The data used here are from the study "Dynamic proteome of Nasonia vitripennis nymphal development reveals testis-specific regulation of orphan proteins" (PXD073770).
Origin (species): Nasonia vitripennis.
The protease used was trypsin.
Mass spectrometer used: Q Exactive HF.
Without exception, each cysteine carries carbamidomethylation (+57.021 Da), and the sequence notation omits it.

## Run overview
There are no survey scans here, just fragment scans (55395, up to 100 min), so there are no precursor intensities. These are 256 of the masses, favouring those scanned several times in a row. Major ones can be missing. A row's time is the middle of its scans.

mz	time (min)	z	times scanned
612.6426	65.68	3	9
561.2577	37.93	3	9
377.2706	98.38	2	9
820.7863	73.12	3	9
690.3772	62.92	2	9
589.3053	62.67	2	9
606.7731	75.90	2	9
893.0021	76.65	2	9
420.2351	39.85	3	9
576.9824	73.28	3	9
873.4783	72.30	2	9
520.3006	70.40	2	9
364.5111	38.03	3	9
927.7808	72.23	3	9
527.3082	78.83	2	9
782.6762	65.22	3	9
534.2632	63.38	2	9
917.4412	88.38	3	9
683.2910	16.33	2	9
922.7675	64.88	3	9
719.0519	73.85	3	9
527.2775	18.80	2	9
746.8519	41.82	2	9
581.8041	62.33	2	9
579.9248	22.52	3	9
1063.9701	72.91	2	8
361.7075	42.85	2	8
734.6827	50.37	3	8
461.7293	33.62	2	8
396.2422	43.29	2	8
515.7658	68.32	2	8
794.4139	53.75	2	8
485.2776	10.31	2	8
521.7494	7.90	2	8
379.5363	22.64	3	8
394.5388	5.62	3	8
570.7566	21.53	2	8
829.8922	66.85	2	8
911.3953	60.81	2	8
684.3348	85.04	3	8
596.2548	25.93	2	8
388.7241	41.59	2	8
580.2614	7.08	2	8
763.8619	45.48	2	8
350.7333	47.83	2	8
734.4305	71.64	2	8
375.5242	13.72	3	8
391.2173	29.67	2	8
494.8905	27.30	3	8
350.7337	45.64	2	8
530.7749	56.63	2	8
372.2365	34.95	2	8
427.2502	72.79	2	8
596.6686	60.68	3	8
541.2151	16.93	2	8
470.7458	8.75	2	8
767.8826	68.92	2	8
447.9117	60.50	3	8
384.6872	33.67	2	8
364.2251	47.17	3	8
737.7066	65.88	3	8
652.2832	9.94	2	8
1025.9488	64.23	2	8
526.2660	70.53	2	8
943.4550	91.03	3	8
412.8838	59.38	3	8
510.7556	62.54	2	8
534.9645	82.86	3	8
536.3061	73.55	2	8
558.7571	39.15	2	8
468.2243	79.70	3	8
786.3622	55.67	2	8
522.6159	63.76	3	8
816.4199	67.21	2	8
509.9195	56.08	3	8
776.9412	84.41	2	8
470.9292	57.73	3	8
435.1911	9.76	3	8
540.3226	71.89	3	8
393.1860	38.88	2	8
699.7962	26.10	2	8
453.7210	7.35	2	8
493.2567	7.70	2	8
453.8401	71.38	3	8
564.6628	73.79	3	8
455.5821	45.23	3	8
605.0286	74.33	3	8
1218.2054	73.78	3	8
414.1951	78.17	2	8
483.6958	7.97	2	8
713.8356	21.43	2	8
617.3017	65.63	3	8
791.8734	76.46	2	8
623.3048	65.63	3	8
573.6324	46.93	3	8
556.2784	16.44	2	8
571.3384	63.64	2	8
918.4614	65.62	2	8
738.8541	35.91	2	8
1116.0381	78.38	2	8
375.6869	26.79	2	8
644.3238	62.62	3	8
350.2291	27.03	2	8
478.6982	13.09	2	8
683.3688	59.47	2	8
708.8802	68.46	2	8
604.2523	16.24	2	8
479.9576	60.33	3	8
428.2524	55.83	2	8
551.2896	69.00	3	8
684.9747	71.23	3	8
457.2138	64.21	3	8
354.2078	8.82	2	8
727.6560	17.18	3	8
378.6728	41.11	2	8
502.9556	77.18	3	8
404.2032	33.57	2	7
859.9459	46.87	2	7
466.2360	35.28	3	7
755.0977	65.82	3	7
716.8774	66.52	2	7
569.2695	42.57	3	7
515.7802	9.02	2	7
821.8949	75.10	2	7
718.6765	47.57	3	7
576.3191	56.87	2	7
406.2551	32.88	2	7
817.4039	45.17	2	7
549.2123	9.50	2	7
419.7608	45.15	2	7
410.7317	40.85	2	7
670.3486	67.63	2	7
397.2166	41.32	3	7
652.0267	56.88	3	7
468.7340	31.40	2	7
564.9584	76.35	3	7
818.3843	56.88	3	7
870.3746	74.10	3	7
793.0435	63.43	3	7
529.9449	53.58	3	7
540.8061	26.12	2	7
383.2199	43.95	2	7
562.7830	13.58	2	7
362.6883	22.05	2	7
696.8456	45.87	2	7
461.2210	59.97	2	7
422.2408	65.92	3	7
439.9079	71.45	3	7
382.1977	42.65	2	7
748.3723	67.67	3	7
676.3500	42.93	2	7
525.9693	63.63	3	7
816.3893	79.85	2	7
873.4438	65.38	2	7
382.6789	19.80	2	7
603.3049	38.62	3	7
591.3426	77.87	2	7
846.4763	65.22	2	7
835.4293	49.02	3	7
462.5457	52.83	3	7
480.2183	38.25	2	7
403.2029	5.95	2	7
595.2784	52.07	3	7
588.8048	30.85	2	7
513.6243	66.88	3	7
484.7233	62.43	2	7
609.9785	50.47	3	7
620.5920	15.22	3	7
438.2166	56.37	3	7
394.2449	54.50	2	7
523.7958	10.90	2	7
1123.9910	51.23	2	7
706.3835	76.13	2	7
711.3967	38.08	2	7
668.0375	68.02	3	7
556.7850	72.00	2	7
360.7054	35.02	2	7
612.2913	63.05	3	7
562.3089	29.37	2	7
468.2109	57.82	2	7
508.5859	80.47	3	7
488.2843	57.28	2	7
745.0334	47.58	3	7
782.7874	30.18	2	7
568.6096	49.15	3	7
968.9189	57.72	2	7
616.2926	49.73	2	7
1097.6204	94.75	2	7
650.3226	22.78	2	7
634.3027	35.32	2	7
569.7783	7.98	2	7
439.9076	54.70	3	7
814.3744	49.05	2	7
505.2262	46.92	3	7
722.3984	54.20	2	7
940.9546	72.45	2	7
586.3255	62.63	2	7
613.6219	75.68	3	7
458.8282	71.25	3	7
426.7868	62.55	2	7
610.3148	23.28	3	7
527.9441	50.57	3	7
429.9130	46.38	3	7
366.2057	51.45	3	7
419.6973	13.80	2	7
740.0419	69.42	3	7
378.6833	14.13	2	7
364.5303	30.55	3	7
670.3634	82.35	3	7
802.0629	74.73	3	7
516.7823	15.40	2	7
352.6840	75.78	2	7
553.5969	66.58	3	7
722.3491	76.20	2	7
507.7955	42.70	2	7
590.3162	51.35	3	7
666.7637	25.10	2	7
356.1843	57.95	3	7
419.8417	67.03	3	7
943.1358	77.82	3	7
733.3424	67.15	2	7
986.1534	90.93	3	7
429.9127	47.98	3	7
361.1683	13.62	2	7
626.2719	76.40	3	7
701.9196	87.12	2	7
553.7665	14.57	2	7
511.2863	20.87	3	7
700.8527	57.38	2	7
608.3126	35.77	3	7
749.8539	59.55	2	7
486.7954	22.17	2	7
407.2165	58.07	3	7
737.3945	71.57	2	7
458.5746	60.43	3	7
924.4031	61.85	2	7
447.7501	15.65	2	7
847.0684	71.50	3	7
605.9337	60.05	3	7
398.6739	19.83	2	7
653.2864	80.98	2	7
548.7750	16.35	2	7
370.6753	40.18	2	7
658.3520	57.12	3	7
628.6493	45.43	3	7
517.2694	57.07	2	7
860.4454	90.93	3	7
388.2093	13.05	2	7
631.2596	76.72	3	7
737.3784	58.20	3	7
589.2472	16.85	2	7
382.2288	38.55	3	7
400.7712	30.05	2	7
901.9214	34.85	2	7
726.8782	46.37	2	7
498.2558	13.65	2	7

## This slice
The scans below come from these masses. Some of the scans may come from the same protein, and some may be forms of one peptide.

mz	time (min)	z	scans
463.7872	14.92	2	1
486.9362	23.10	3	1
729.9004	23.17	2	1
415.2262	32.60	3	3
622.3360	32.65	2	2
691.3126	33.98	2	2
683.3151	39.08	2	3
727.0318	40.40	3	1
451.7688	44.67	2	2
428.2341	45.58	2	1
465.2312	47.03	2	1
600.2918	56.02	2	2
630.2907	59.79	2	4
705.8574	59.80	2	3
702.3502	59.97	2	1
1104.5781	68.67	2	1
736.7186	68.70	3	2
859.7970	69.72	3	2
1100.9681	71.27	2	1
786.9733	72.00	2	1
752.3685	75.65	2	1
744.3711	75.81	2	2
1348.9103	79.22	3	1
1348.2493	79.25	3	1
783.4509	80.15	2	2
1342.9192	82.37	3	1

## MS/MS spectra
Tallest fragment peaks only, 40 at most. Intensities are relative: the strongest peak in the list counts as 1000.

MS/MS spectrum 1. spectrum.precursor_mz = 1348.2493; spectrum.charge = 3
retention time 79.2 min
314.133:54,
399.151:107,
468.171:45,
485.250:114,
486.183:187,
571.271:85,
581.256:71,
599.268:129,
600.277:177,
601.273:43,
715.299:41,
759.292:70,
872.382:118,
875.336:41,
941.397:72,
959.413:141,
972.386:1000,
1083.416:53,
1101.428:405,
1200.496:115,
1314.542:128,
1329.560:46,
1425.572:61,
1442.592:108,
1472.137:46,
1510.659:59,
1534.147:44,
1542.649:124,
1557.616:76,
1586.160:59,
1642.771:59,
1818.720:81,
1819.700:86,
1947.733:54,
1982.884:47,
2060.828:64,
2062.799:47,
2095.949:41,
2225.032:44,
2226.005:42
Possible peptides: {"SPEGDICLSPGCIHTASSILENM[Oxidation]DQNVEPCDDFYR": "very strong"}
Protein: Neprilysin-2 (100115299, A0A7M7H5N6)
Ion assignments:
485.250: y3+
600.277: y4+
715.299: y5+
875.336: y6+
972.386: y7+
1101.428: y8+
1200.496: y9+
1314.542: y10+
1442.592: y11+
1557.616: y12+
1818.720: y14+
1947.733: y15+
2060.828: y16+
1542.649: y26++
1586.160: y27++
314.133: b3+
486.183: b5+
599.268: b6+
759.292: b7+
872.382: b8+
959.413: b9+
1982.884: b19+
2095.949: b20+
2225.032: b21+
1083.416: y8-H2O+
1425.572: y11-NH3+
1510.659: y26-CH4SO++
1534.147: y26-NH3++
468.171: b5-H2O+
581.256: b6-H2O+
941.397: b9-H2O+
571.271: a6+
399.151: int PEGD

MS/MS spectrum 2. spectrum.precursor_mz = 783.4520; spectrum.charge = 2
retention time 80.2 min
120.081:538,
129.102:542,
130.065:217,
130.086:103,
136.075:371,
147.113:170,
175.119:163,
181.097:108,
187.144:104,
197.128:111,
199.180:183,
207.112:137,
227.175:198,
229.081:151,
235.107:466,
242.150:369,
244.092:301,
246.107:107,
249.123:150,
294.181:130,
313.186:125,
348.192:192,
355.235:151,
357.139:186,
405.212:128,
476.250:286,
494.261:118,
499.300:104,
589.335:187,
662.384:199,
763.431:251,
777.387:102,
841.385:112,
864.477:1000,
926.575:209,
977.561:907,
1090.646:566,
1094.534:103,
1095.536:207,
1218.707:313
Possible peptides: {"YAIQLITTSSLISR": "very strong"}
Protein: RuvB-like helicase (100122898, A0A7M7H228)
Ion assignments:
175.119: y1+
662.384: y6+
763.431: y7+
864.477: y8+
977.561: y9+
1090.646: y10+
1218.707: y11+
235.107: b2+
348.192: b3+
476.250: b4+
589.335: b5+
207.112: a2+
199.180: int LI-CO
227.175: int LI
242.150: int IQ
313.186: int AIQ
355.235: int IQL
136.075: imm(Y)

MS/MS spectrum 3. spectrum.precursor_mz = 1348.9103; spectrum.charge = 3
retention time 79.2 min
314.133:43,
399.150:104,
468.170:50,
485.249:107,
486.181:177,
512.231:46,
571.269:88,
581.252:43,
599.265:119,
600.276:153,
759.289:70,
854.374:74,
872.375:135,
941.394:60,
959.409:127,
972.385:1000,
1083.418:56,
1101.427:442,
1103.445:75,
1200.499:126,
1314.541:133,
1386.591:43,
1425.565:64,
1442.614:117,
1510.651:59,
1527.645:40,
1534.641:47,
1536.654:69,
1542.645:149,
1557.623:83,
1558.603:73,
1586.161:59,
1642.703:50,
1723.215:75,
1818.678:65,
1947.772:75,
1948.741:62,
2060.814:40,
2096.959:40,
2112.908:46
Possible peptides: {"SPEGDICLSPGCIHTASSILENM[Oxidation]DQNVEPCDDFYR isolated at M+2": "strong"}
Protein: Neprilysin-2 (100115299, A0A7M7H5N6)
Ion assignments:
485.249: y3+
600.276: y4+
972.385: y7+
1101.427: y8+
1200.499: y9+
1314.541: y10+
1442.614: y11+
1557.623: y12+
1818.678: y14+
1947.772: y15+
2060.814: y16+
1542.645: y26++
1586.161: y27++
1642.703: y28++
314.133: b3+
486.181: b5+
599.265: b6+
759.289: b7+
872.375: b8+
959.409: b9+
1386.591: b13+
1083.418: y8-H2O+
1425.565: y11-NH3+
1510.651: y26-CH4SO++
468.170: b5-H2O+
581.252: b6-H2O+
854.374: b8-H2O+
941.394: b9-H2O+
1527.645: b28-NH3++
571.269: a6+
399.150: int PEGD
512.231: int PEGDI

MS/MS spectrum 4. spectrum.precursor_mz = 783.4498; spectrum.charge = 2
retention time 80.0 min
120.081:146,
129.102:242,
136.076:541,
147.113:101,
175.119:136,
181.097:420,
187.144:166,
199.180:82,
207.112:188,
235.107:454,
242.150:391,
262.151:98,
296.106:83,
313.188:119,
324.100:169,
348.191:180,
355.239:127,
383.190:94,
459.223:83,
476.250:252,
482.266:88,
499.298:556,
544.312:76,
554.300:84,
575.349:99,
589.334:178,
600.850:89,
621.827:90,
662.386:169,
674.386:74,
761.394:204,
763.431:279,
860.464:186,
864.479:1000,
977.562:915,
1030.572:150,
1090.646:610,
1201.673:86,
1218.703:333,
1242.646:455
The same precursor as scan 2 and at about the same time. Recurring here: that scan's b5+, y1+, y6+, y7+, y8+, y9+, y10+ and y11+.
Possible peptides: {"YAIQLITTSSLISR": "very strong"}
Protein: RuvB-like helicase (100122898, A0A7M7H228)
Ion assignments:
175.119: y1+
262.151: y2+
575.349: y5+
662.386: y6+
763.431: y7+
864.479: y8+
977.562: y9+
1090.646: y10+
1218.703: y11+
235.107: b2+
348.191: b3+
476.250: b4+
589.334: b5+
1201.673: y11-NH3+
600.850: y11-H2O++
459.223: b4-NH3+
207.112: a2+
242.150: int IQ
313.188: int AIQ
136.076: imm(Y)

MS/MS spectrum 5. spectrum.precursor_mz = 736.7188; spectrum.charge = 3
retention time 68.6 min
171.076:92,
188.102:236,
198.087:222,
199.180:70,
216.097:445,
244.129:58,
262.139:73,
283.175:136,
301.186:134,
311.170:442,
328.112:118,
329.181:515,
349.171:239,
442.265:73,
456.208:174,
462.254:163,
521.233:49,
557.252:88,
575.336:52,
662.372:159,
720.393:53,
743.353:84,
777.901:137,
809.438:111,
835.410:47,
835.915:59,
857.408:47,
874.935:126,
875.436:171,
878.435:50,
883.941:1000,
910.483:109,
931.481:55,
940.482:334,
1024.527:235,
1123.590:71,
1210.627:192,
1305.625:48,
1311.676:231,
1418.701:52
Possible peptides: {"NTIIPDDKTSVNTFSIISDK": "very strong"}
Protein: Neprilysin-2 (100115299, A0A7M7H5N6)
Ion assignments:
262.139: y2+
349.171: y3+
462.254: y4+
575.336: y5+
662.372: y6+
809.438: y7+
910.483: y8+
1024.527: y9+
1123.590: y10+
1210.627: y11+
1311.676: y12+
720.393: y13++
777.901: y14++
835.410: y15++
883.941: y16++
940.482: y17++
216.097: b2+
329.181: b3+
442.265: b4+
244.129: y2-H2O+
874.935: y16-H2O++
875.436: y16-NH3++
931.481: y17-H2O++
198.087: b2-H2O+
311.170: b3-H2O+
188.102: a2+
301.186: a3+
328.112: int PDD
456.208: int PDDK
557.252: int PDDKT
835.915: y15++ iso1

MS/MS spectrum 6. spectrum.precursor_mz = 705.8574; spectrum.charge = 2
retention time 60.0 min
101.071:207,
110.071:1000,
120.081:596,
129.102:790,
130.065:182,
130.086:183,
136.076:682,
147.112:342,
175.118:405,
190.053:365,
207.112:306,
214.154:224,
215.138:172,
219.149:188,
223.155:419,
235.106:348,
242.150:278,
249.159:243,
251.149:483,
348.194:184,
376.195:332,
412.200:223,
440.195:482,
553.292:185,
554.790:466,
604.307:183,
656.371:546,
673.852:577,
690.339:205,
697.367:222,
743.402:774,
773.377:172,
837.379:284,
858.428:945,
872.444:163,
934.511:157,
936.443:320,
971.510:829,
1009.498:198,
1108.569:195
Possible peptides: {"[Acetyl]-M[Oxidation]LHLDSPPLSSR": "very strong"}
Protein: Neprilysin-2 (100115299, A0A7M7H5N6)
Ion assignments:
175.118: y1+
656.371: y6+
743.402: y7+
858.428: y8+
971.510: y9+
1108.569: y10+
554.790: y10++
190.053: b1+
440.195: b3+
376.195: b3-CH4SO+
604.307: b5-CH4SO+
412.200: a3+
673.852: precursor-CH4SO++
223.155: int LH-CO
251.149: int LH
110.071: imm(H)

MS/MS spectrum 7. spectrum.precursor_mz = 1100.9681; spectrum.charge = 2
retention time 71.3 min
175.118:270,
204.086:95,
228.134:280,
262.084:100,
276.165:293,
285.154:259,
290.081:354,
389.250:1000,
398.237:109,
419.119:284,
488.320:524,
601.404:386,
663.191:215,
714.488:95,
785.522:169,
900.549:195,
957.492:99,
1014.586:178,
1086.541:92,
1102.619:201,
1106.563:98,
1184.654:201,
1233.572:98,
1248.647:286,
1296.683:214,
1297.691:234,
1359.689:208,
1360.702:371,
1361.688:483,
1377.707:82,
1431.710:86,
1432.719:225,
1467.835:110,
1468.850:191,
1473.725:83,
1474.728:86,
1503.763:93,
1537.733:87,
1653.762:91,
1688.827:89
Possible peptides: {"CEEEDCEM[Oxidation]SNDALLVLTR isolated at M+1": "very strong"}
Protein: RuvB-like helicase (100122898, A0A7M7H228)
Ion assignments:
175.118: y1+
276.165: y2+
389.250: y3+
488.320: y4+
601.404: y5+
714.488: y6+
785.522: y7+
900.549: y8+
1014.586: y9+
1248.647: y11+
1377.707: y12+
1537.733: y13+
290.081: b2+
419.119: b3+
663.191: b5+
1184.654: y11-CH4SO+
1359.689: y12-H2O+
1360.702: y12-NH3+
1473.725: y13-CH4SO+
262.084: a2+
1474.728: y13-CH4SO+ iso1

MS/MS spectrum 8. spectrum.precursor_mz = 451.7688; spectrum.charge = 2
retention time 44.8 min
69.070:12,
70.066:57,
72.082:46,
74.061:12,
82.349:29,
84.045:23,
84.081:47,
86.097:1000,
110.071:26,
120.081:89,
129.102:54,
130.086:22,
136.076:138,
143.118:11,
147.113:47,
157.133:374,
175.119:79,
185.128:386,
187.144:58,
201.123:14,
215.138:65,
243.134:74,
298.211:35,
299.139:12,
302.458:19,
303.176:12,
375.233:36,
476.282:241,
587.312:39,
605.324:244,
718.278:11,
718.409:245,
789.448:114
Possible peptides: {"IALETSLR": "very strong"}
Protein: RuvB-like helicase (100122898, A0A7M7H228)
Ion assignments:
175.119: y1+
375.233: y3+
476.282: y4+
605.324: y5+
718.409: y6+
789.448: y7+
185.128: b2+
298.211: b3+
587.312: y5-H2O+
157.133: a2+
201.123: int SL
215.138: int LE-CO
243.134: int LE
74.061: imm(T)
84.045: imm(E-H2O)
86.097: imm(L/I)

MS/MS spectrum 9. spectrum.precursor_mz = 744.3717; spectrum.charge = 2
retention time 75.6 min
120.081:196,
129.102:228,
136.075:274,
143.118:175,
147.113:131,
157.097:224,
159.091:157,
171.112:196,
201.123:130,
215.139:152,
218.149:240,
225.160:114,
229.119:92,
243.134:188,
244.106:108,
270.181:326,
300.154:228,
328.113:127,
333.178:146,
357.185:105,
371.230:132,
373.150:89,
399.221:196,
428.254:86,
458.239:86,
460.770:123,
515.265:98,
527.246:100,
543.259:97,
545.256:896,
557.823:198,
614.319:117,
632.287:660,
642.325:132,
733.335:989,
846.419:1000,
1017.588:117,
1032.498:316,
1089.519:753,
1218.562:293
Possible peptides: {"VGLEGWLTSPDDAK": "very strong"}
Protein: Neprilysin-2 (100115299, A0A7M7H5N6)
Ion assignments:
147.113: y1+
218.149: y2+
333.178: y3+
545.256: y5+
632.287: y6+
733.335: y7+
846.419: y8+
1032.498: y9+
1089.519: y10+
1218.562: y11+
157.097: b2+
270.181: b3+
399.221: b4+
642.325: b6+
201.123: y2-NH3+
527.246: y5-H2O+
129.102: a2+
371.230: a4+
143.118: int GL-CO
171.112: int GL
215.139: int LT
243.134: int LE
244.106: int GW
300.154: int GLE
328.113: int PDD
373.150: int EGW
458.239: int GWLT
159.091: imm(W)

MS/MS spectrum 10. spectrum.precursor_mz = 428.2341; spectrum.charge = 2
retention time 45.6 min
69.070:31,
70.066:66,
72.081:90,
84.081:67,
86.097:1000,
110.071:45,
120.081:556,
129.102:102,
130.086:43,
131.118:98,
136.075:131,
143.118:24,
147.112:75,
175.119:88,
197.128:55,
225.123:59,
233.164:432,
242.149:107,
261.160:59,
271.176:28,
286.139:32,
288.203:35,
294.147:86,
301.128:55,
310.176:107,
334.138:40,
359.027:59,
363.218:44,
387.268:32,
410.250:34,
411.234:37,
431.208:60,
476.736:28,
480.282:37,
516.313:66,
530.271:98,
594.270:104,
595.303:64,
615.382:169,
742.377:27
Possible peptides: {"IFDAVYK": "strong"}
Protein: Neprilysin-2 (100115299, A0A7M7H5N6)
Ion assignments:
147.112: y1+
310.176: y2+
480.282: y4+
595.303: y5+
742.377: y6+
261.160: b2+
129.102: y1-H2O+
130.086: y1-NH3+
233.164: a2+
286.139: int DAV
334.138: int FDA
72.081: imm(V)
84.081: imm(K-NH3)
86.097: imm(L/I)
120.081: imm(F)
136.075: imm(Y)

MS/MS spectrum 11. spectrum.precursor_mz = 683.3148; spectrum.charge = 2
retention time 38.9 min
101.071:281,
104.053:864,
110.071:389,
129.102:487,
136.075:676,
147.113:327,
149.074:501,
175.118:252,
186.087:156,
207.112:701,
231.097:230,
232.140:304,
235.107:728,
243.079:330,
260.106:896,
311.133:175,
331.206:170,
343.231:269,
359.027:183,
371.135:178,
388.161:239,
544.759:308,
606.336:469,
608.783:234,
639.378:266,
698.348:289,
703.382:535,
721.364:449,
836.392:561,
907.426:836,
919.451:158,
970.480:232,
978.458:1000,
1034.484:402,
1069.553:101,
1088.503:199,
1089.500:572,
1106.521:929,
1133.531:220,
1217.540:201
Possible peptides: {"MQQAADDFQVGR": "very strong"}
Protein: Neprilysin-2 (100115299, A0A7M7H5N6)
Ion assignments:
175.118: y1+
232.140: y2+
331.206: y3+
606.336: y5+
721.364: y6+
836.392: y7+
907.426: y8+
978.458: y9+
1106.521: y10+
260.106: b2+
388.161: b3+
1088.503: y10-H2O+
1089.500: y10-NH3+
544.759: y10-H2O++
1217.540: y11-NH3+
608.783: y11-H2O++
243.079: b2-NH3+
371.135: b3-NH3+
101.071: imm(Q)
104.053: imm(M)

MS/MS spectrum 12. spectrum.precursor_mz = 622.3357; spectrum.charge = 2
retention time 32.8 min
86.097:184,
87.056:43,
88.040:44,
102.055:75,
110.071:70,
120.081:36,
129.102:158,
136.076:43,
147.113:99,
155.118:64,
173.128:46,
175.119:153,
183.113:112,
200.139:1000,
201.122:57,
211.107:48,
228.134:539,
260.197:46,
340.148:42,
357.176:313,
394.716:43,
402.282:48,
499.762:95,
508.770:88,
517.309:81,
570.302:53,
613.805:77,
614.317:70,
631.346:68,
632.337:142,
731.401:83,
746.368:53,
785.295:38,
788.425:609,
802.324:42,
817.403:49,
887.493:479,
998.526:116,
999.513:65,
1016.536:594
Possible peptides: {"NIEVGVDDVKR": "very strong"}
Protein: RuvB-like helicase (100122898, A0A7M7H228)
Ion assignments:
175.119: y1+
402.282: y3+
517.309: y4+
632.337: y5+
731.401: y6+
788.425: y7+
394.716: y7++
887.493: y8+
1016.536: y9+
508.770: y9++
228.134: b2+
357.176: b3+
998.526: y9-H2O+
999.513: y9-NH3+
499.762: y9-H2O++
211.107: b2-NH3+
340.148: b3-NH3+
87.056: a1+
200.139: a2+
86.097: imm(L/I)
88.040: imm(D)
102.055: imm(E)

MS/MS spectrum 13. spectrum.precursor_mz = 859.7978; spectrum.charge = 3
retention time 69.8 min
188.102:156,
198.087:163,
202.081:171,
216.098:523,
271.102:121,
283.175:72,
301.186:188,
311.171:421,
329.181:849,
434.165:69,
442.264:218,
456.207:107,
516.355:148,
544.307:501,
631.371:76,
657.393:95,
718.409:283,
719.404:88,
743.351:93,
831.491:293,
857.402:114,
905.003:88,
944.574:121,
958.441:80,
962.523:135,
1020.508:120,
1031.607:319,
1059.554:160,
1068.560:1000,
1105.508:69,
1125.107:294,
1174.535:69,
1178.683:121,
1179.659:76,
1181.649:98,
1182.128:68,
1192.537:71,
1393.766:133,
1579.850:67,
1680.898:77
Compared with scan 5, this peptide measures about 369.24 Da heavier. The peaks in common include scan 5's b2+, b3+ and b4+. Shifted by that mass: scan 5's y2+ to 631.371 (y5+ here), y3+ to 718.409 (y6+ here), y4+ to 831.491 (y7+ here), y5+ to 944.574 (y8+ here), y6+ to 1031.607 (y9+ here).
Possible peptides: {"NTIIPDDKTSVNTFSIISDKLQK": "very strong"}
Protein: Neprilysin-2 (100115299, A0A7M7H5N6)
Ion assignments:
516.355: y4+
631.371: y5+
718.409: y6+
831.491: y7+
944.574: y8+
1031.607: y9+
1178.683: y10+
1393.766: y12+
1579.850: y14+
1680.898: y15+
905.003: y16++
962.523: y17++
1068.560: y19++
1125.107: y20++
1181.649: y21++
216.098: b2+
329.181: b3+
442.264: b4+
1059.554: y19-H2O++
198.087: b2-H2O+
311.171: b3-H2O+
188.102: a2+
301.186: a3+
456.207: int PDDK

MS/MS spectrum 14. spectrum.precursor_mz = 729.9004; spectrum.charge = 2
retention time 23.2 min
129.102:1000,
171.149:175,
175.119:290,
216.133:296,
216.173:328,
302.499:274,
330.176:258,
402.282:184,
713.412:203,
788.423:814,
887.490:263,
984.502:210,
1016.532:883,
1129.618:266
Against scan 12, this peptide measures about 215.13 Da heavier. Shared peaks include scan 12's y1+, y3+, y7+, y8+ and y9+.
Possible peptides: {"SKNIEVGVDDVKR": "very strong"}
Protein: RuvB-like helicase (100122898, A0A7M7H228)
Ion assignments:
175.119: y1+
402.282: y3+
788.423: y7+
887.490: y8+
1016.532: y9+
1129.618: y10+
216.133: b2+
330.176: b3+

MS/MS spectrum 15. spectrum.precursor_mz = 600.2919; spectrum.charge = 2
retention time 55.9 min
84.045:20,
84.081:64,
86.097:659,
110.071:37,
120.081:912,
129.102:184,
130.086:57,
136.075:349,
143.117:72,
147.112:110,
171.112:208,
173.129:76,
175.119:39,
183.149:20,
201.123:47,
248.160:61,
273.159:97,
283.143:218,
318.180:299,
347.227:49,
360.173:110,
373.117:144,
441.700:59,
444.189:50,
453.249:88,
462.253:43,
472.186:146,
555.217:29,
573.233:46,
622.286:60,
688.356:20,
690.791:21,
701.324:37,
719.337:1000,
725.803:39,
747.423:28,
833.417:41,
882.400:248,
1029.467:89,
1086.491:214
Possible peptides: {"IGFYPCDVTK": "very strong"}
Protein: Short-chain dehydrogenase (A0A7M7M295)
Ion assignments:
147.112: y1+
248.160: y2+
347.227: y3+
462.253: y4+
622.286: y5+
719.337: y6+
360.173: y6++
882.400: y7+
441.700: y7++
1029.467: y8+
1086.491: y9+
171.112: b2+
318.180: b3+
129.102: y1-H2O+
130.086: y1-NH3+
701.324: y6-H2O+
143.117: a2+
173.129: int VT-CO
201.123: int VT
373.117: int PCD
472.186: int PCDV
573.233: int PCDVT
84.081: imm(K-NH3)
86.097: imm(L/I)
120.081: imm(F)
136.075: imm(Y)

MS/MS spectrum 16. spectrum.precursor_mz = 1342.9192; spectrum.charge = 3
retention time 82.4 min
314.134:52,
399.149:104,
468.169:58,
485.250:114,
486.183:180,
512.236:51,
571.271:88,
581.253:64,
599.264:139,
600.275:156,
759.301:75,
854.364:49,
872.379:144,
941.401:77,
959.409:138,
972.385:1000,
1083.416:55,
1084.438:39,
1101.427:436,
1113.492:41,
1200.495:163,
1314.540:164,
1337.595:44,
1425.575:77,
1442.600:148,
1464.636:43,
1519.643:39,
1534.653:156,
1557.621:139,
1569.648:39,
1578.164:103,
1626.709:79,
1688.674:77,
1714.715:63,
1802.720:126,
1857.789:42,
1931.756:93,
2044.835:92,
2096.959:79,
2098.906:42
Compared with scan 1, this peptide measures about 15.99 Da lighter. Recurring here: scan 1's y3+, y4+, y7+, y8+, y9+, y10+, y11+ and y12+. Moved by the same mass, divided by the ion's charge: scan 1's y14+ to 1802.720, y15+ to 1931.756, y16+ to 2044.835, y26++ to 1534.653, y27++ to 1578.164.
Possible peptides: {"SPEGDICLSPGCIHTASSILENMDQNVEPCDDFYR": "very strong"}
Protein: Neprilysin-2 (100115299, A0A7M7H5N6)
Ion assignments:
485.250: y3+
600.275: y4+
972.385: y7+
1101.427: y8+
1200.495: y9+
1314.540: y10+
1442.600: y11+
1557.621: y12+
1688.674: y13+
1802.720: y14+
1931.756: y15+
2044.835: y16+
1534.653: y26++
1578.164: y27++
1714.715: y29++
314.134: b3+
486.183: b5+
599.264: b6+
759.301: b7+
872.379: b8+
959.409: b9+
1113.492: b11+
1083.416: y8-H2O+
1425.575: y11-NH3+
1569.648: y27-NH3++
468.169: b5-H2O+
581.253: b6-H2O+
854.364: b8-H2O+
941.401: b9-H2O+
1519.643: b28-NH3++
571.271: a6+
399.149: int PEGD
512.236: int PEGDI

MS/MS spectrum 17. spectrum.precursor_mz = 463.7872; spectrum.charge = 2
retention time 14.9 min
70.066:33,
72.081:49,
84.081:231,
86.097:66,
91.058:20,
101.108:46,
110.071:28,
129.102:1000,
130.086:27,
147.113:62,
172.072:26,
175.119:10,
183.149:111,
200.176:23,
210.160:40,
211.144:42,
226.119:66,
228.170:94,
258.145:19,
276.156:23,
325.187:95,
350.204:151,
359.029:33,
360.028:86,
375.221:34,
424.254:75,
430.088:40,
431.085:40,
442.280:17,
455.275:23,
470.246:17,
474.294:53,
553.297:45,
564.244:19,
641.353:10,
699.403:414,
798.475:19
Possible peptides: {"KVPQVVEK": "very strong"}
Protein: Neprilysin-2 (100115299, A0A7M7H5N6)
Ion assignments:
147.113: y1+
276.156: y2+
375.221: y3+
474.294: y4+
699.403: y6+
350.204: y6++
798.475: y7+
228.170: b2+
129.102: y1-H2O+
130.086: y1-NH3+
258.145: y2-H2O+
210.160: b2-H2O+
211.144: b2-NH3+
101.108: a1+
200.176: a2+
455.275: precursor-NH3++
325.187: int VPQ
424.254: int VPQV
553.297: int PQVVE
70.066: imm(P)
72.081: imm(V)
84.081: imm(K-NH3)

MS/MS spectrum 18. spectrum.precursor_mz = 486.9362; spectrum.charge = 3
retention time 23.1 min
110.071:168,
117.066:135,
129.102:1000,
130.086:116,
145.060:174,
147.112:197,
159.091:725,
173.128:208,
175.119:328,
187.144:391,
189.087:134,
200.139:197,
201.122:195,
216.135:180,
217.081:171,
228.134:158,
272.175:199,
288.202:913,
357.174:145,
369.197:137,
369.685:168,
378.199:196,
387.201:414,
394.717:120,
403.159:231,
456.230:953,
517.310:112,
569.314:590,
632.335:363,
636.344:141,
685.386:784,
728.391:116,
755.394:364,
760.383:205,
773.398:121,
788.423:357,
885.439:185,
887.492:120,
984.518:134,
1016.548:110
Same neutral mass as scan 14, at another charge and at about the same time. The peaks in common include scan 14's b2+, y1+, y7+ and y8+.
Possible peptides: {"SKNIEVGVDDVKR": "very strong"}
Protein: RuvB-like helicase (100122898, A0A7M7H228)
Ion assignments:
175.119: y1+
517.310: y4+
632.335: y5+
788.423: y7+
394.717: y7++
887.492: y8+
216.135: b2+
728.391: b7+

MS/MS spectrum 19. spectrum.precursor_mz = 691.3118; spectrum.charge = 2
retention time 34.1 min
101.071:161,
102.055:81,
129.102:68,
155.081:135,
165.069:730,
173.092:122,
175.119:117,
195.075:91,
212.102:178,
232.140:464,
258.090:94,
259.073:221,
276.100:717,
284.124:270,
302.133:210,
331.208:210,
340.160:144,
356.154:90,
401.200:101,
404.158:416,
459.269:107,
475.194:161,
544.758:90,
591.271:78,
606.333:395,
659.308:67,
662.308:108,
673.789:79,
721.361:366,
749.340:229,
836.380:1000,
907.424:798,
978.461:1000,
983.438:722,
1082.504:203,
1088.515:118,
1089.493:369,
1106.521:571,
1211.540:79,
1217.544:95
Against scan 11, this peptide measures about 15.99 Da heavier. The peaks in common include that scan's y2+, y3+, y5+, y6+, y7+, y8+, y9+ and y10+. Moved by the same mass: scan 11's b2+ to 276.100, b3+ to 404.158.
Possible peptides: {"M[Oxidation]QQAADDFQVGR": "very strong"}
Protein: Neprilysin-2 (100115299, A0A7M7H5N6)
Ion assignments:
175.119: y1+
232.140: y2+
331.208: y3+
459.269: y4+
606.333: y5+
721.361: y6+
836.380: y7+
907.424: y8+
978.461: y9+
1106.521: y10+
276.100: b2+
404.158: b3+
475.194: b4+
1088.515: y10-H2O+
1089.493: y10-NH3+
544.758: y10-H2O++
1217.544: y11-NH3+
212.102: b2-CH4SO+
258.090: b2-H2O+
259.073: b2-NH3+
340.160: b3-CH4SO+
659.308: precursor-CH4SO++
101.071: imm(Q)

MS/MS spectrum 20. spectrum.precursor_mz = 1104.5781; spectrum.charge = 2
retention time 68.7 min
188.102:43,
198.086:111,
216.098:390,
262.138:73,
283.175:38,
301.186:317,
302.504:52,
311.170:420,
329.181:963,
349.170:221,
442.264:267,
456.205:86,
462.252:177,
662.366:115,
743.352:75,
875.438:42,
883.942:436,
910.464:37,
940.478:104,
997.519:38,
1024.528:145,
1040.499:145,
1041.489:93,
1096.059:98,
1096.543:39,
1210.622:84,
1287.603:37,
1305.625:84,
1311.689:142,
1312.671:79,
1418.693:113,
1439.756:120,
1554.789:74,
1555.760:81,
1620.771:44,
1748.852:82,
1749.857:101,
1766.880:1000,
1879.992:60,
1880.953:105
The same neutral mass as scan 5, in a different charge state and at about the same time. The peaks in common include that scan's y3+, y4+, y6+, y9+, y11+, y12+, y16++ and y17++.
Possible peptides: {"NTIIPDDKTSVNTFSIISDK": "very strong"}
Protein: Neprilysin-2 (100115299, A0A7M7H5N6)
Ion assignments:
262.138: y2+
349.170: y3+
462.252: y4+
662.366: y6+
1024.528: y9+
1210.622: y11+
1311.689: y12+
1439.756: y13+
1554.789: y14+
1766.880: y16+
883.942: y16++
1879.992: y17+
940.478: y17++
216.098: b2+
329.181: b3+
442.264: b4+
1748.852: y16-H2O+
1749.857: y16-NH3+
875.438: y16-NH3++
198.086: b2-H2O+
311.170: b3-H2O+
188.102: a2+
301.186: a3+
1096.059: precursor-NH3++
456.205: int PDDK

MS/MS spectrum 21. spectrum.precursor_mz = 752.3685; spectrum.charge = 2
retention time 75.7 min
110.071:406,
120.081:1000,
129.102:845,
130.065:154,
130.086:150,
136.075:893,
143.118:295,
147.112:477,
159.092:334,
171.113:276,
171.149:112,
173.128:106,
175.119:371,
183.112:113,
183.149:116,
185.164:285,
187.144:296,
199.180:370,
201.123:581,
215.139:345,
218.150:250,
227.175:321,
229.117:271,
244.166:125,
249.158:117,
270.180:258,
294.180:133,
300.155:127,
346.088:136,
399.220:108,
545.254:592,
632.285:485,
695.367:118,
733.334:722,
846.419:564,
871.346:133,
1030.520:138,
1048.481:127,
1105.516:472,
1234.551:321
Relative to scan 9, the neutral mass is about 15.99 Da heavier. The peaks in common include scan 9's b3+, b4+, y1+, y2+, y5+, y6+, y7+ and y8+. Shifted by that mass: scan 9's y9+ to 1048.481, y10+ to 1105.516, y11+ to 1234.551.
Possible peptides: {"VGLEGW[Oxidation]LTSPDDAK": "strong"}
Protein: Neprilysin-2 (100115299, A0A7M7H5N6)
Ion assignments:
147.112: y1+
218.150: y2+
545.254: y5+
632.285: y6+
733.334: y7+
846.419: y8+
1048.481: y9+
1105.516: y10+
1234.551: y11+
270.180: b3+
399.220: b4+
130.086: y1-NH3+
201.123: y2-NH3+
129.102: a2+
143.118: int GL-CO
171.113: int GL
187.144: int LT-CO
215.139: int LT
300.155: int GLE
159.092: imm(W)

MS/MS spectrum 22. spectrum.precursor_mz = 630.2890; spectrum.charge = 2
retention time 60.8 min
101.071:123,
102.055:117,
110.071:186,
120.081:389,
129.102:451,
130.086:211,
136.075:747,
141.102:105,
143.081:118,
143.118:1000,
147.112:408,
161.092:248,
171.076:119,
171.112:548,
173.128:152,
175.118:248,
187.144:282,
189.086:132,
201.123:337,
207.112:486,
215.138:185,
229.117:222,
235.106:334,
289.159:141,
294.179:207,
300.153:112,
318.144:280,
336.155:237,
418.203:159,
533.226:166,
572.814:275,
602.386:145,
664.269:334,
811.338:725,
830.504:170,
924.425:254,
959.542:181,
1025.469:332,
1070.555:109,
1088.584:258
Possible peptides: {"AYTLFMDENR": "very strong"}
Protein: RuvB-like helicase (100122898, A0A7M7H228)
Ion assignments:
175.118: y1+
289.159: y2+
418.203: y3+
533.226: y4+
664.269: y5+
811.338: y6+
924.425: y7+
1025.469: y8+
235.106: b2+
336.155: b3+
318.144: b3-H2O+
207.112: a2+
187.144: int TL-CO
215.138: int TL
102.055: imm(E)
120.081: imm(F)
136.075: imm(Y)
Further peaks fit a co-eluting peptide: AVEEDIQTIIK, 2+, precursor 629.85. Ions: y1+ 147.112, b2+ 171.112, b3+ 300.153, y5+ 602.386, y8+ 959.542, y9+ 1088.584

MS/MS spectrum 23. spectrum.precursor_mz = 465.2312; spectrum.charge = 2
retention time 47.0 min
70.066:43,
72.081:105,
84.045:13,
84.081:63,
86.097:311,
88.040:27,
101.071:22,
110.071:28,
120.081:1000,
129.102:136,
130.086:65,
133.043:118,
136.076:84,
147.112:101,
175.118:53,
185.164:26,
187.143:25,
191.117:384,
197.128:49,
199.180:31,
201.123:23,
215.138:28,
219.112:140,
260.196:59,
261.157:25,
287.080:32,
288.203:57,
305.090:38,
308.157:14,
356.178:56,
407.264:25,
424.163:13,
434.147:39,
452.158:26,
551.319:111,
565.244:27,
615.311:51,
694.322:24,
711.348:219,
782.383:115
Possible peptides: {"FACGSFLK": "weak", "FACGSFIK": "weak"}
Protein: Neprilysin-2 (100115299, A0A7M7H5N6)
Ion assignments under the best match:
147.112: y1+
260.196: y2+
407.264: y3+
551.319: y5+
711.348: y6+
356.178: y6++
782.383: y7+
219.112: b2+
129.102: y1-H2O+
130.086: y1-NH3+
694.322: y6-NH3+
191.117: a2+
261.157: int FL
287.080: int CGS-H2O
305.090: int CGS
452.158: int CGSF
84.081: imm(K-NH3)
86.097: imm(L/I)
120.081: imm(F)
133.043: imm(C(cam))

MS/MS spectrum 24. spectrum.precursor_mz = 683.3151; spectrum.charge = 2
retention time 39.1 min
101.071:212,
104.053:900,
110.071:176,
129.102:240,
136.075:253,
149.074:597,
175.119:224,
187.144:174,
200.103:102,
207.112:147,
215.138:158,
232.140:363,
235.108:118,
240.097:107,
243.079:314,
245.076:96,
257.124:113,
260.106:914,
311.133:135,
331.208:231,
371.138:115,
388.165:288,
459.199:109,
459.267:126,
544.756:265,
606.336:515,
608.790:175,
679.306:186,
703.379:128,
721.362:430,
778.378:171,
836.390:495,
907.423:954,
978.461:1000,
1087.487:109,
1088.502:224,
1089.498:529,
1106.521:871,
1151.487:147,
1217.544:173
Same precursor as scan 11 and at about the same time. Shared peaks include that scan's y2+, y3+, y5+, y6+, y7+, y8+, y9+ and y10+.
Possible peptides: {"MQQAADDFQVGR": "very strong"}
Protein: Neprilysin-2 (100115299, A0A7M7H5N6)
Ion assignments:
175.119: y1+
232.140: y2+
331.208: y3+
459.267: y4+
606.336: y5+
721.362: y6+
836.390: y7+
907.423: y8+
978.461: y9+
1106.521: y10+
260.106: b2+
388.165: b3+
459.199: b4+
1088.502: y10-H2O+
1089.498: y10-NH3+
544.756: y10-H2O++
1217.544: y11-NH3+
608.790: y11-H2O++
243.079: b2-NH3+
371.138: b3-NH3+
200.103: int QA
257.124: int QQ
101.071: imm(Q)
104.053: imm(M)

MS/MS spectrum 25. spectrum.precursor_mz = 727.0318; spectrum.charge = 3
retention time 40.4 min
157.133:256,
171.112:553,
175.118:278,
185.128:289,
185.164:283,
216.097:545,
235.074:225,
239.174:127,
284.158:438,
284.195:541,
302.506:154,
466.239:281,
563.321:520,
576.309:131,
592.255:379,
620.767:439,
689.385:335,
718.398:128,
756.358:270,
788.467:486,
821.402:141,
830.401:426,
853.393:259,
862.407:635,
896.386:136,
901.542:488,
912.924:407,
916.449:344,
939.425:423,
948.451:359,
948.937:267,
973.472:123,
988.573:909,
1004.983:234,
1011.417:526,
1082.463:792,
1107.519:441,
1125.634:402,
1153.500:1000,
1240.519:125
Possible peptides: {"GILATPDHSHTGELQTLNM[Oxidation]K": "strong"}
Protein: Isocitrate dehydrogenase [NAD] subunit, mitochondrial (A0A7M7QYD1)
Ion assignments:
756.358: y13++
862.407: y15++
912.924: y16++
948.451: y17++
1004.983: y18++
171.112: b2+
284.195: b3+
830.401: y15-CH4SO++
853.393: y15-H2O++
916.449: y17-CH4SO++
939.425: y17-H2O++
821.402: b16-NH3++

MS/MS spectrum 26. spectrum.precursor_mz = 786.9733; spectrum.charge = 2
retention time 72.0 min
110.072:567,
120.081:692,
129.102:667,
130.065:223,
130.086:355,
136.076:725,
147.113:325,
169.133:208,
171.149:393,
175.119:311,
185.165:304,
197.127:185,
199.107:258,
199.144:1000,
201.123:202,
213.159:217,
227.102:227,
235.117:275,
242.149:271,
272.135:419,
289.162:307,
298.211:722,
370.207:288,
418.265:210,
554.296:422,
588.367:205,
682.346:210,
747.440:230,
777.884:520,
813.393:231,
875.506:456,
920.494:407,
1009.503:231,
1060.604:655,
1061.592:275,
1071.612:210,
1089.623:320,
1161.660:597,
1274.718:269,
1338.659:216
Possible peptides: {"VVVITGGTSGIGLSIAK isolated at M+1": "strong"}
Protein: Short-chain dehydrogenase (A0A7M7M295)
Ion assignments:
147.113: y1+
418.265: y4+
588.367: y6+
1060.604: y12+
1161.660: y13+
1274.718: y14+
199.144: b2+
298.211: b3+
129.102: y1-H2O+
130.086: y1-NH3+
201.123: y2-NH3+
171.149: a2+

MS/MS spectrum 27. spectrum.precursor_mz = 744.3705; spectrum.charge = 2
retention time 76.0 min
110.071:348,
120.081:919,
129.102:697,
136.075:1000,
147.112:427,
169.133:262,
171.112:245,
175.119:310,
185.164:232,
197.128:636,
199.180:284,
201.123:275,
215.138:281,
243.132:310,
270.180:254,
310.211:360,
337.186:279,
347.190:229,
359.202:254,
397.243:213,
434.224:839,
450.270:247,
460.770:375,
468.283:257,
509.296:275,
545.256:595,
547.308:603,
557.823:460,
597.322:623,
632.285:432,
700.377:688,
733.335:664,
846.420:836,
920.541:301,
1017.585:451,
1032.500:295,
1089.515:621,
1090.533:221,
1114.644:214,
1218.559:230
Same precursor as scan 9 and at about the same time. Shared peaks include that scan's y1+, y5+, y6+, y7+, y8+, y9+, y10+ and y11+.
Possible peptides: {"VGLEGWLTSPDDAK": "very strong"}
Protein: Neprilysin-2 (100115299, A0A7M7H5N6)
Ion assignments:
147.112: y1+
545.256: y5+
632.285: y6+
733.335: y7+
846.420: y8+
1032.500: y9+
1089.515: y10+
1218.559: y11+
270.180: b3+
201.123: y2-NH3+
129.102: a2+

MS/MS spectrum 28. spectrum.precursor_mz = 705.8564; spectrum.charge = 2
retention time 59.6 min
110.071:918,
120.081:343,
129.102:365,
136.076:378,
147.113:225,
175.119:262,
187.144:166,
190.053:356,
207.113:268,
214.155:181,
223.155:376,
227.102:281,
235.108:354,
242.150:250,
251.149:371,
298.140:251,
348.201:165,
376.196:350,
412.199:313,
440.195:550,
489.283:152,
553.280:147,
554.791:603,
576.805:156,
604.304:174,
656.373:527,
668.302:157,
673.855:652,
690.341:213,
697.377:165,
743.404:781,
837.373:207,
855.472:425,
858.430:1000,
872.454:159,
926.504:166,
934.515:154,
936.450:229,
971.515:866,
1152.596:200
Same precursor as scan 6 and at about the same time. Shared peaks include that scan's b1+, b3+, y1+, y6+, y7+, y8+, y9+ and y10++.
Possible peptides: {"[Acetyl]-M[Oxidation]LHLDSPPLSSR": "very strong"}
Protein: Neprilysin-2 (100115299, A0A7M7H5N6)
Ion assignments:
175.119: y1+
656.373: y6+
743.404: y7+
858.430: y8+
971.515: y9+
554.791: y10++
190.053: b1+
440.195: b3+
553.280: b4+
668.302: b5+
376.196: b3-CH4SO+
489.283: b4-CH4SO+
604.304: b5-CH4SO+
412.199: a3+
673.855: precursor-CH4SO++
223.155: int LH-CO
251.149: int LH
110.071: imm(H)

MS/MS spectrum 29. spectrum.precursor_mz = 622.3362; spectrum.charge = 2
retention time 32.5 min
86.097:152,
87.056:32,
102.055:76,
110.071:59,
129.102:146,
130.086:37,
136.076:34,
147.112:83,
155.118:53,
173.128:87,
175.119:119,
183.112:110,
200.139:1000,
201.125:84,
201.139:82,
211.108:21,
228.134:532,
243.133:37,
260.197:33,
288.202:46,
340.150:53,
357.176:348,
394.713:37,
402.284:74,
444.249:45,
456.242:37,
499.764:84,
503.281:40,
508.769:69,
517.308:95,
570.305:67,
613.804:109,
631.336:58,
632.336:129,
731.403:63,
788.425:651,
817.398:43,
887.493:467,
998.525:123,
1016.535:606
Same precursor as scan 12 and at about the same time. Recurring here: that scan's y4+, y5+, y6+, y7+, y7++, y8+, y9+ and y9++.
Possible peptides: {"NIEVGVDDVKR": "very strong"}
Protein: RuvB-like helicase (100122898, A0A7M7H228)
Ion assignments:
175.119: y1+
402.284: y3+
517.308: y4+
632.336: y5+
731.403: y6+
788.425: y7+
394.713: y7++
887.493: y8+
444.249: y8++
1016.535: y9+
508.769: y9++
228.134: b2+
357.176: b3+
456.242: b4+
998.525: y9-H2O+
499.764: y9-H2O++
211.108: b2-NH3+
340.150: b3-NH3+
87.056: a1+
200.139: a2+
243.133: int IE
86.097: imm(L/I)
102.055: imm(E)

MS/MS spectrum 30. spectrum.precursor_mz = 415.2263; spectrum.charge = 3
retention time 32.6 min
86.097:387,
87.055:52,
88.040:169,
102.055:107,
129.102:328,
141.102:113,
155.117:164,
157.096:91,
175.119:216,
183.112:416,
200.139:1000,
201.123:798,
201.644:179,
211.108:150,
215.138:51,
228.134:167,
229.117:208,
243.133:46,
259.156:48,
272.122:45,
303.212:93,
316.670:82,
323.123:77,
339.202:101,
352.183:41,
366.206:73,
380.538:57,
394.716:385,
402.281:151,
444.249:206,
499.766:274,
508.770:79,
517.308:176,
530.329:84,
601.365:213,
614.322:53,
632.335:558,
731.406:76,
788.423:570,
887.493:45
The same neutral mass as scan 12, in a different charge state and at about the same time. The peaks in common include scan 12's y3+, y4+, y5+, y6+, y7+, y7++, y8+ and y9++.
Possible peptides: {"NIEVGVDDVKR": "very strong"}
Protein: RuvB-like helicase (100122898, A0A7M7H228)
Ion assignments:
175.119: y1+
303.212: y2+
402.281: y3+
201.644: y3++
517.308: y4+
259.156: y4++
632.335: y5+
316.670: y5++
731.406: y6+
366.206: y6++
788.423: y7+
394.716: y7++
887.493: y8+
444.249: y8++
508.770: y9++
228.134: b2+
614.322: y5-H2O+
499.766: y9-H2O++
211.108: b2-NH3+
87.055: a1+
200.139: a2+
129.102: int VG-CO
157.096: int VG
201.123: int EV-CO
215.138: int IE-CO
229.117: int EV
243.133: int IE
272.122: int GVD
86.097: imm(L/I)
88.040: imm(D)
102.055: imm(E)

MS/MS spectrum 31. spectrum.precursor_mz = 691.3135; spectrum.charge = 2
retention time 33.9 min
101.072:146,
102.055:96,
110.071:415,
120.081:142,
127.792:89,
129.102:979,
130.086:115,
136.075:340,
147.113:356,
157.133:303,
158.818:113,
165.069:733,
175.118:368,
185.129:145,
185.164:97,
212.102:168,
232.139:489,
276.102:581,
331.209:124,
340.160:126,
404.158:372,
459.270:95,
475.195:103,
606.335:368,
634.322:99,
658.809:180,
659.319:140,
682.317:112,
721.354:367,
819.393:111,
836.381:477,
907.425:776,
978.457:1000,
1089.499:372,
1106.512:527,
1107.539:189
Same precursor as scan 19 and at about the same time. Shared peaks include scan 19's y3+, y4+, y5+, y6+, y7+, y8+, y9+ and y10+.
Possible peptides: {"M[Oxidation]QQAADDFQVGR": "very strong"}
Protein: Neprilysin-2 (100115299, A0A7M7H5N6)
Ion assignments:
175.118: y1+
232.139: y2+
331.209: y3+
459.270: y4+
606.335: y5+
721.354: y6+
836.381: y7+
907.425: y8+
978.457: y9+
1106.512: y10+
276.102: b2+
404.158: b3+
475.195: b4+
1089.499: y10-NH3+
212.102: b2-CH4SO+
340.160: b3-CH4SO+
682.317: precursor-H2O++
101.072: imm(Q)
120.081: imm(F)

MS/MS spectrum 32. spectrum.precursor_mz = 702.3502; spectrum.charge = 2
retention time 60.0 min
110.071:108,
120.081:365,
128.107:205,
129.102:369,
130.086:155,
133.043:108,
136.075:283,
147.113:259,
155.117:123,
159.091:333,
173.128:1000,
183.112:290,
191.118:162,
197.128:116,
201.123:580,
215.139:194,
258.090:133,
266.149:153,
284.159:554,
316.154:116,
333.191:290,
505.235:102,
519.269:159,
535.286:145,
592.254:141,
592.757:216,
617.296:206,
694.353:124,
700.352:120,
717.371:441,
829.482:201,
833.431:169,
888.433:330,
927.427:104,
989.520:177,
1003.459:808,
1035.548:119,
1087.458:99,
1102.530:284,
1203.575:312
Possible peptides: {"VTTVDGNPTWWK": "very strong"}
Protein: Neprilysin-2 (100115299, A0A7M7H5N6)
Ion assignments:
147.113: y1+
333.191: y2+
519.269: y3+
717.371: y5+
888.433: y7+
1003.459: y8+
1102.530: y9+
1203.575: y10+
201.123: b2+
129.102: y1-H2O+
130.086: y1-NH3+
183.112: b2-H2O+
284.159: b3-H2O+
173.128: a2+
159.091: imm(W)

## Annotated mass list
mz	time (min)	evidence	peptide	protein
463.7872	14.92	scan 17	KVPQVVEK	Neprilysin-2 (A0A7M7H5N6)
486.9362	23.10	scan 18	SKNIEVGVDDVKR	RuvB-like helicase (A0A7M7H228)
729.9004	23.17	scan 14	SKNIEVGVDDVKR	RuvB-like helicase (A0A7M7H228)
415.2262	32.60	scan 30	NIEVGVDDVKR	RuvB-like helicase (A0A7M7H228)
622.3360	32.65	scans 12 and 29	NIEVGVDDVKR	RuvB-like helicase (A0A7M7H228)
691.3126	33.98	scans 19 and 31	M[Oxidation]QQAADDFQVGR	Neprilysin-2 (A0A7M7H5N6)
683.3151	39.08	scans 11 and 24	MQQAADDFQVGR	Neprilysin-2 (A0A7M7H5N6)
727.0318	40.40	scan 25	GILATPDHSHTGELQTLNM[Oxidation]K	Isocitrate dehydrogenase [NAD] subunit, mitochondrial (A0A7M7QYD1)
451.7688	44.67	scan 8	IALETSLR	RuvB-like helicase (A0A7M7H228)
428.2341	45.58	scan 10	IFDAVYK	Neprilysin-2 (A0A7M7H5N6)
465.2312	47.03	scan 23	FACGSFLK (I or L uncertain)	Neprilysin-2 (A0A7M7H5N6)
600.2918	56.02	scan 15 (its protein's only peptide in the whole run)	IGFYPCDVTK	Short-chain dehydrogenase (A0A7M7M295) (rests on one peptide)
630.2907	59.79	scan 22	AYTLFMDENR	RuvB-like helicase (A0A7M7H228)
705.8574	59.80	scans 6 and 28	[Acetyl]-M[Oxidation]LHLDSPPLSSR	Neprilysin-2 (A0A7M7H5N6)
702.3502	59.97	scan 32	VTTVDGNPTWWK	Neprilysin-2 (A0A7M7H5N6)
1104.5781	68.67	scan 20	NTIIPDDKTSVNTFSIISDK	Neprilysin-2 (A0A7M7H5N6)
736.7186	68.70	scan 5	NTIIPDDKTSVNTFSIISDK	Neprilysin-2 (A0A7M7H5N6)
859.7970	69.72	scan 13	NTIIPDDKTSVNTFSIISDKLQK	Neprilysin-2 (A0A7M7H5N6)
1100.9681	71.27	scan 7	CEEEDCEM[Oxidation]SNDALLVLTR isolated at M+1	RuvB-like helicase (A0A7M7H228)
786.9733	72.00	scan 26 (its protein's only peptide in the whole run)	VVVITGGTSGIGLSIAK isolated at M+1	Short-chain dehydrogenase (A0A7M7M295) (rests on one peptide)
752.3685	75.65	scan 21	VGLEGW[Oxidation]LTSPDDAK	Neprilysin-2 (A0A7M7H5N6)
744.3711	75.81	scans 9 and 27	VGLEGWLTSPDDAK	Neprilysin-2 (A0A7M7H5N6)
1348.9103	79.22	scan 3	SPEGDICLSPGCIHTASSILENM[Oxidation]DQNVEPCDDFYR isolated at M+2	Neprilysin-2 (A0A7M7H5N6)
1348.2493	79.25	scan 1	SPEGDICLSPGCIHTASSILENM[Oxidation]DQNVEPCDDFYR	Neprilysin-2 (A0A7M7H5N6)
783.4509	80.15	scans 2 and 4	YAIQLITTSSLISR	RuvB-like helicase (A0A7M7H228)
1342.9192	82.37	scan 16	SPEGDICLSPGCIHTASSILENMDQNVEPCDDFYR	Neprilysin-2 (A0A7M7H5N6)

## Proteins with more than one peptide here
- Scans 1, 3, 5, 6, 9, 10, 11, 13, 16, 17, 19, 20, 21, 23, 24, 27, 28, 31 and 32: 10 peptides of Neprilysin-2 (100115299, A0A7M7H5N6). These scans cover residues 1-12, 19-44, 54-72 and 138-211 of its 830 residues.
- Scans 2, 4, 7, 8, 12, 14, 18, 22, 29 and 30: 6 peptides of RuvB-like helicase (100122898, A0A7M7H228). These scans cover residues 379-418 and 420-442 of its 468 residues.
- Scans 15 and 26: 2 peptides of Short-chain dehydrogenase (A0A7M7M295). These scans cover residues 40-56 and 91-100 of its 289 residues.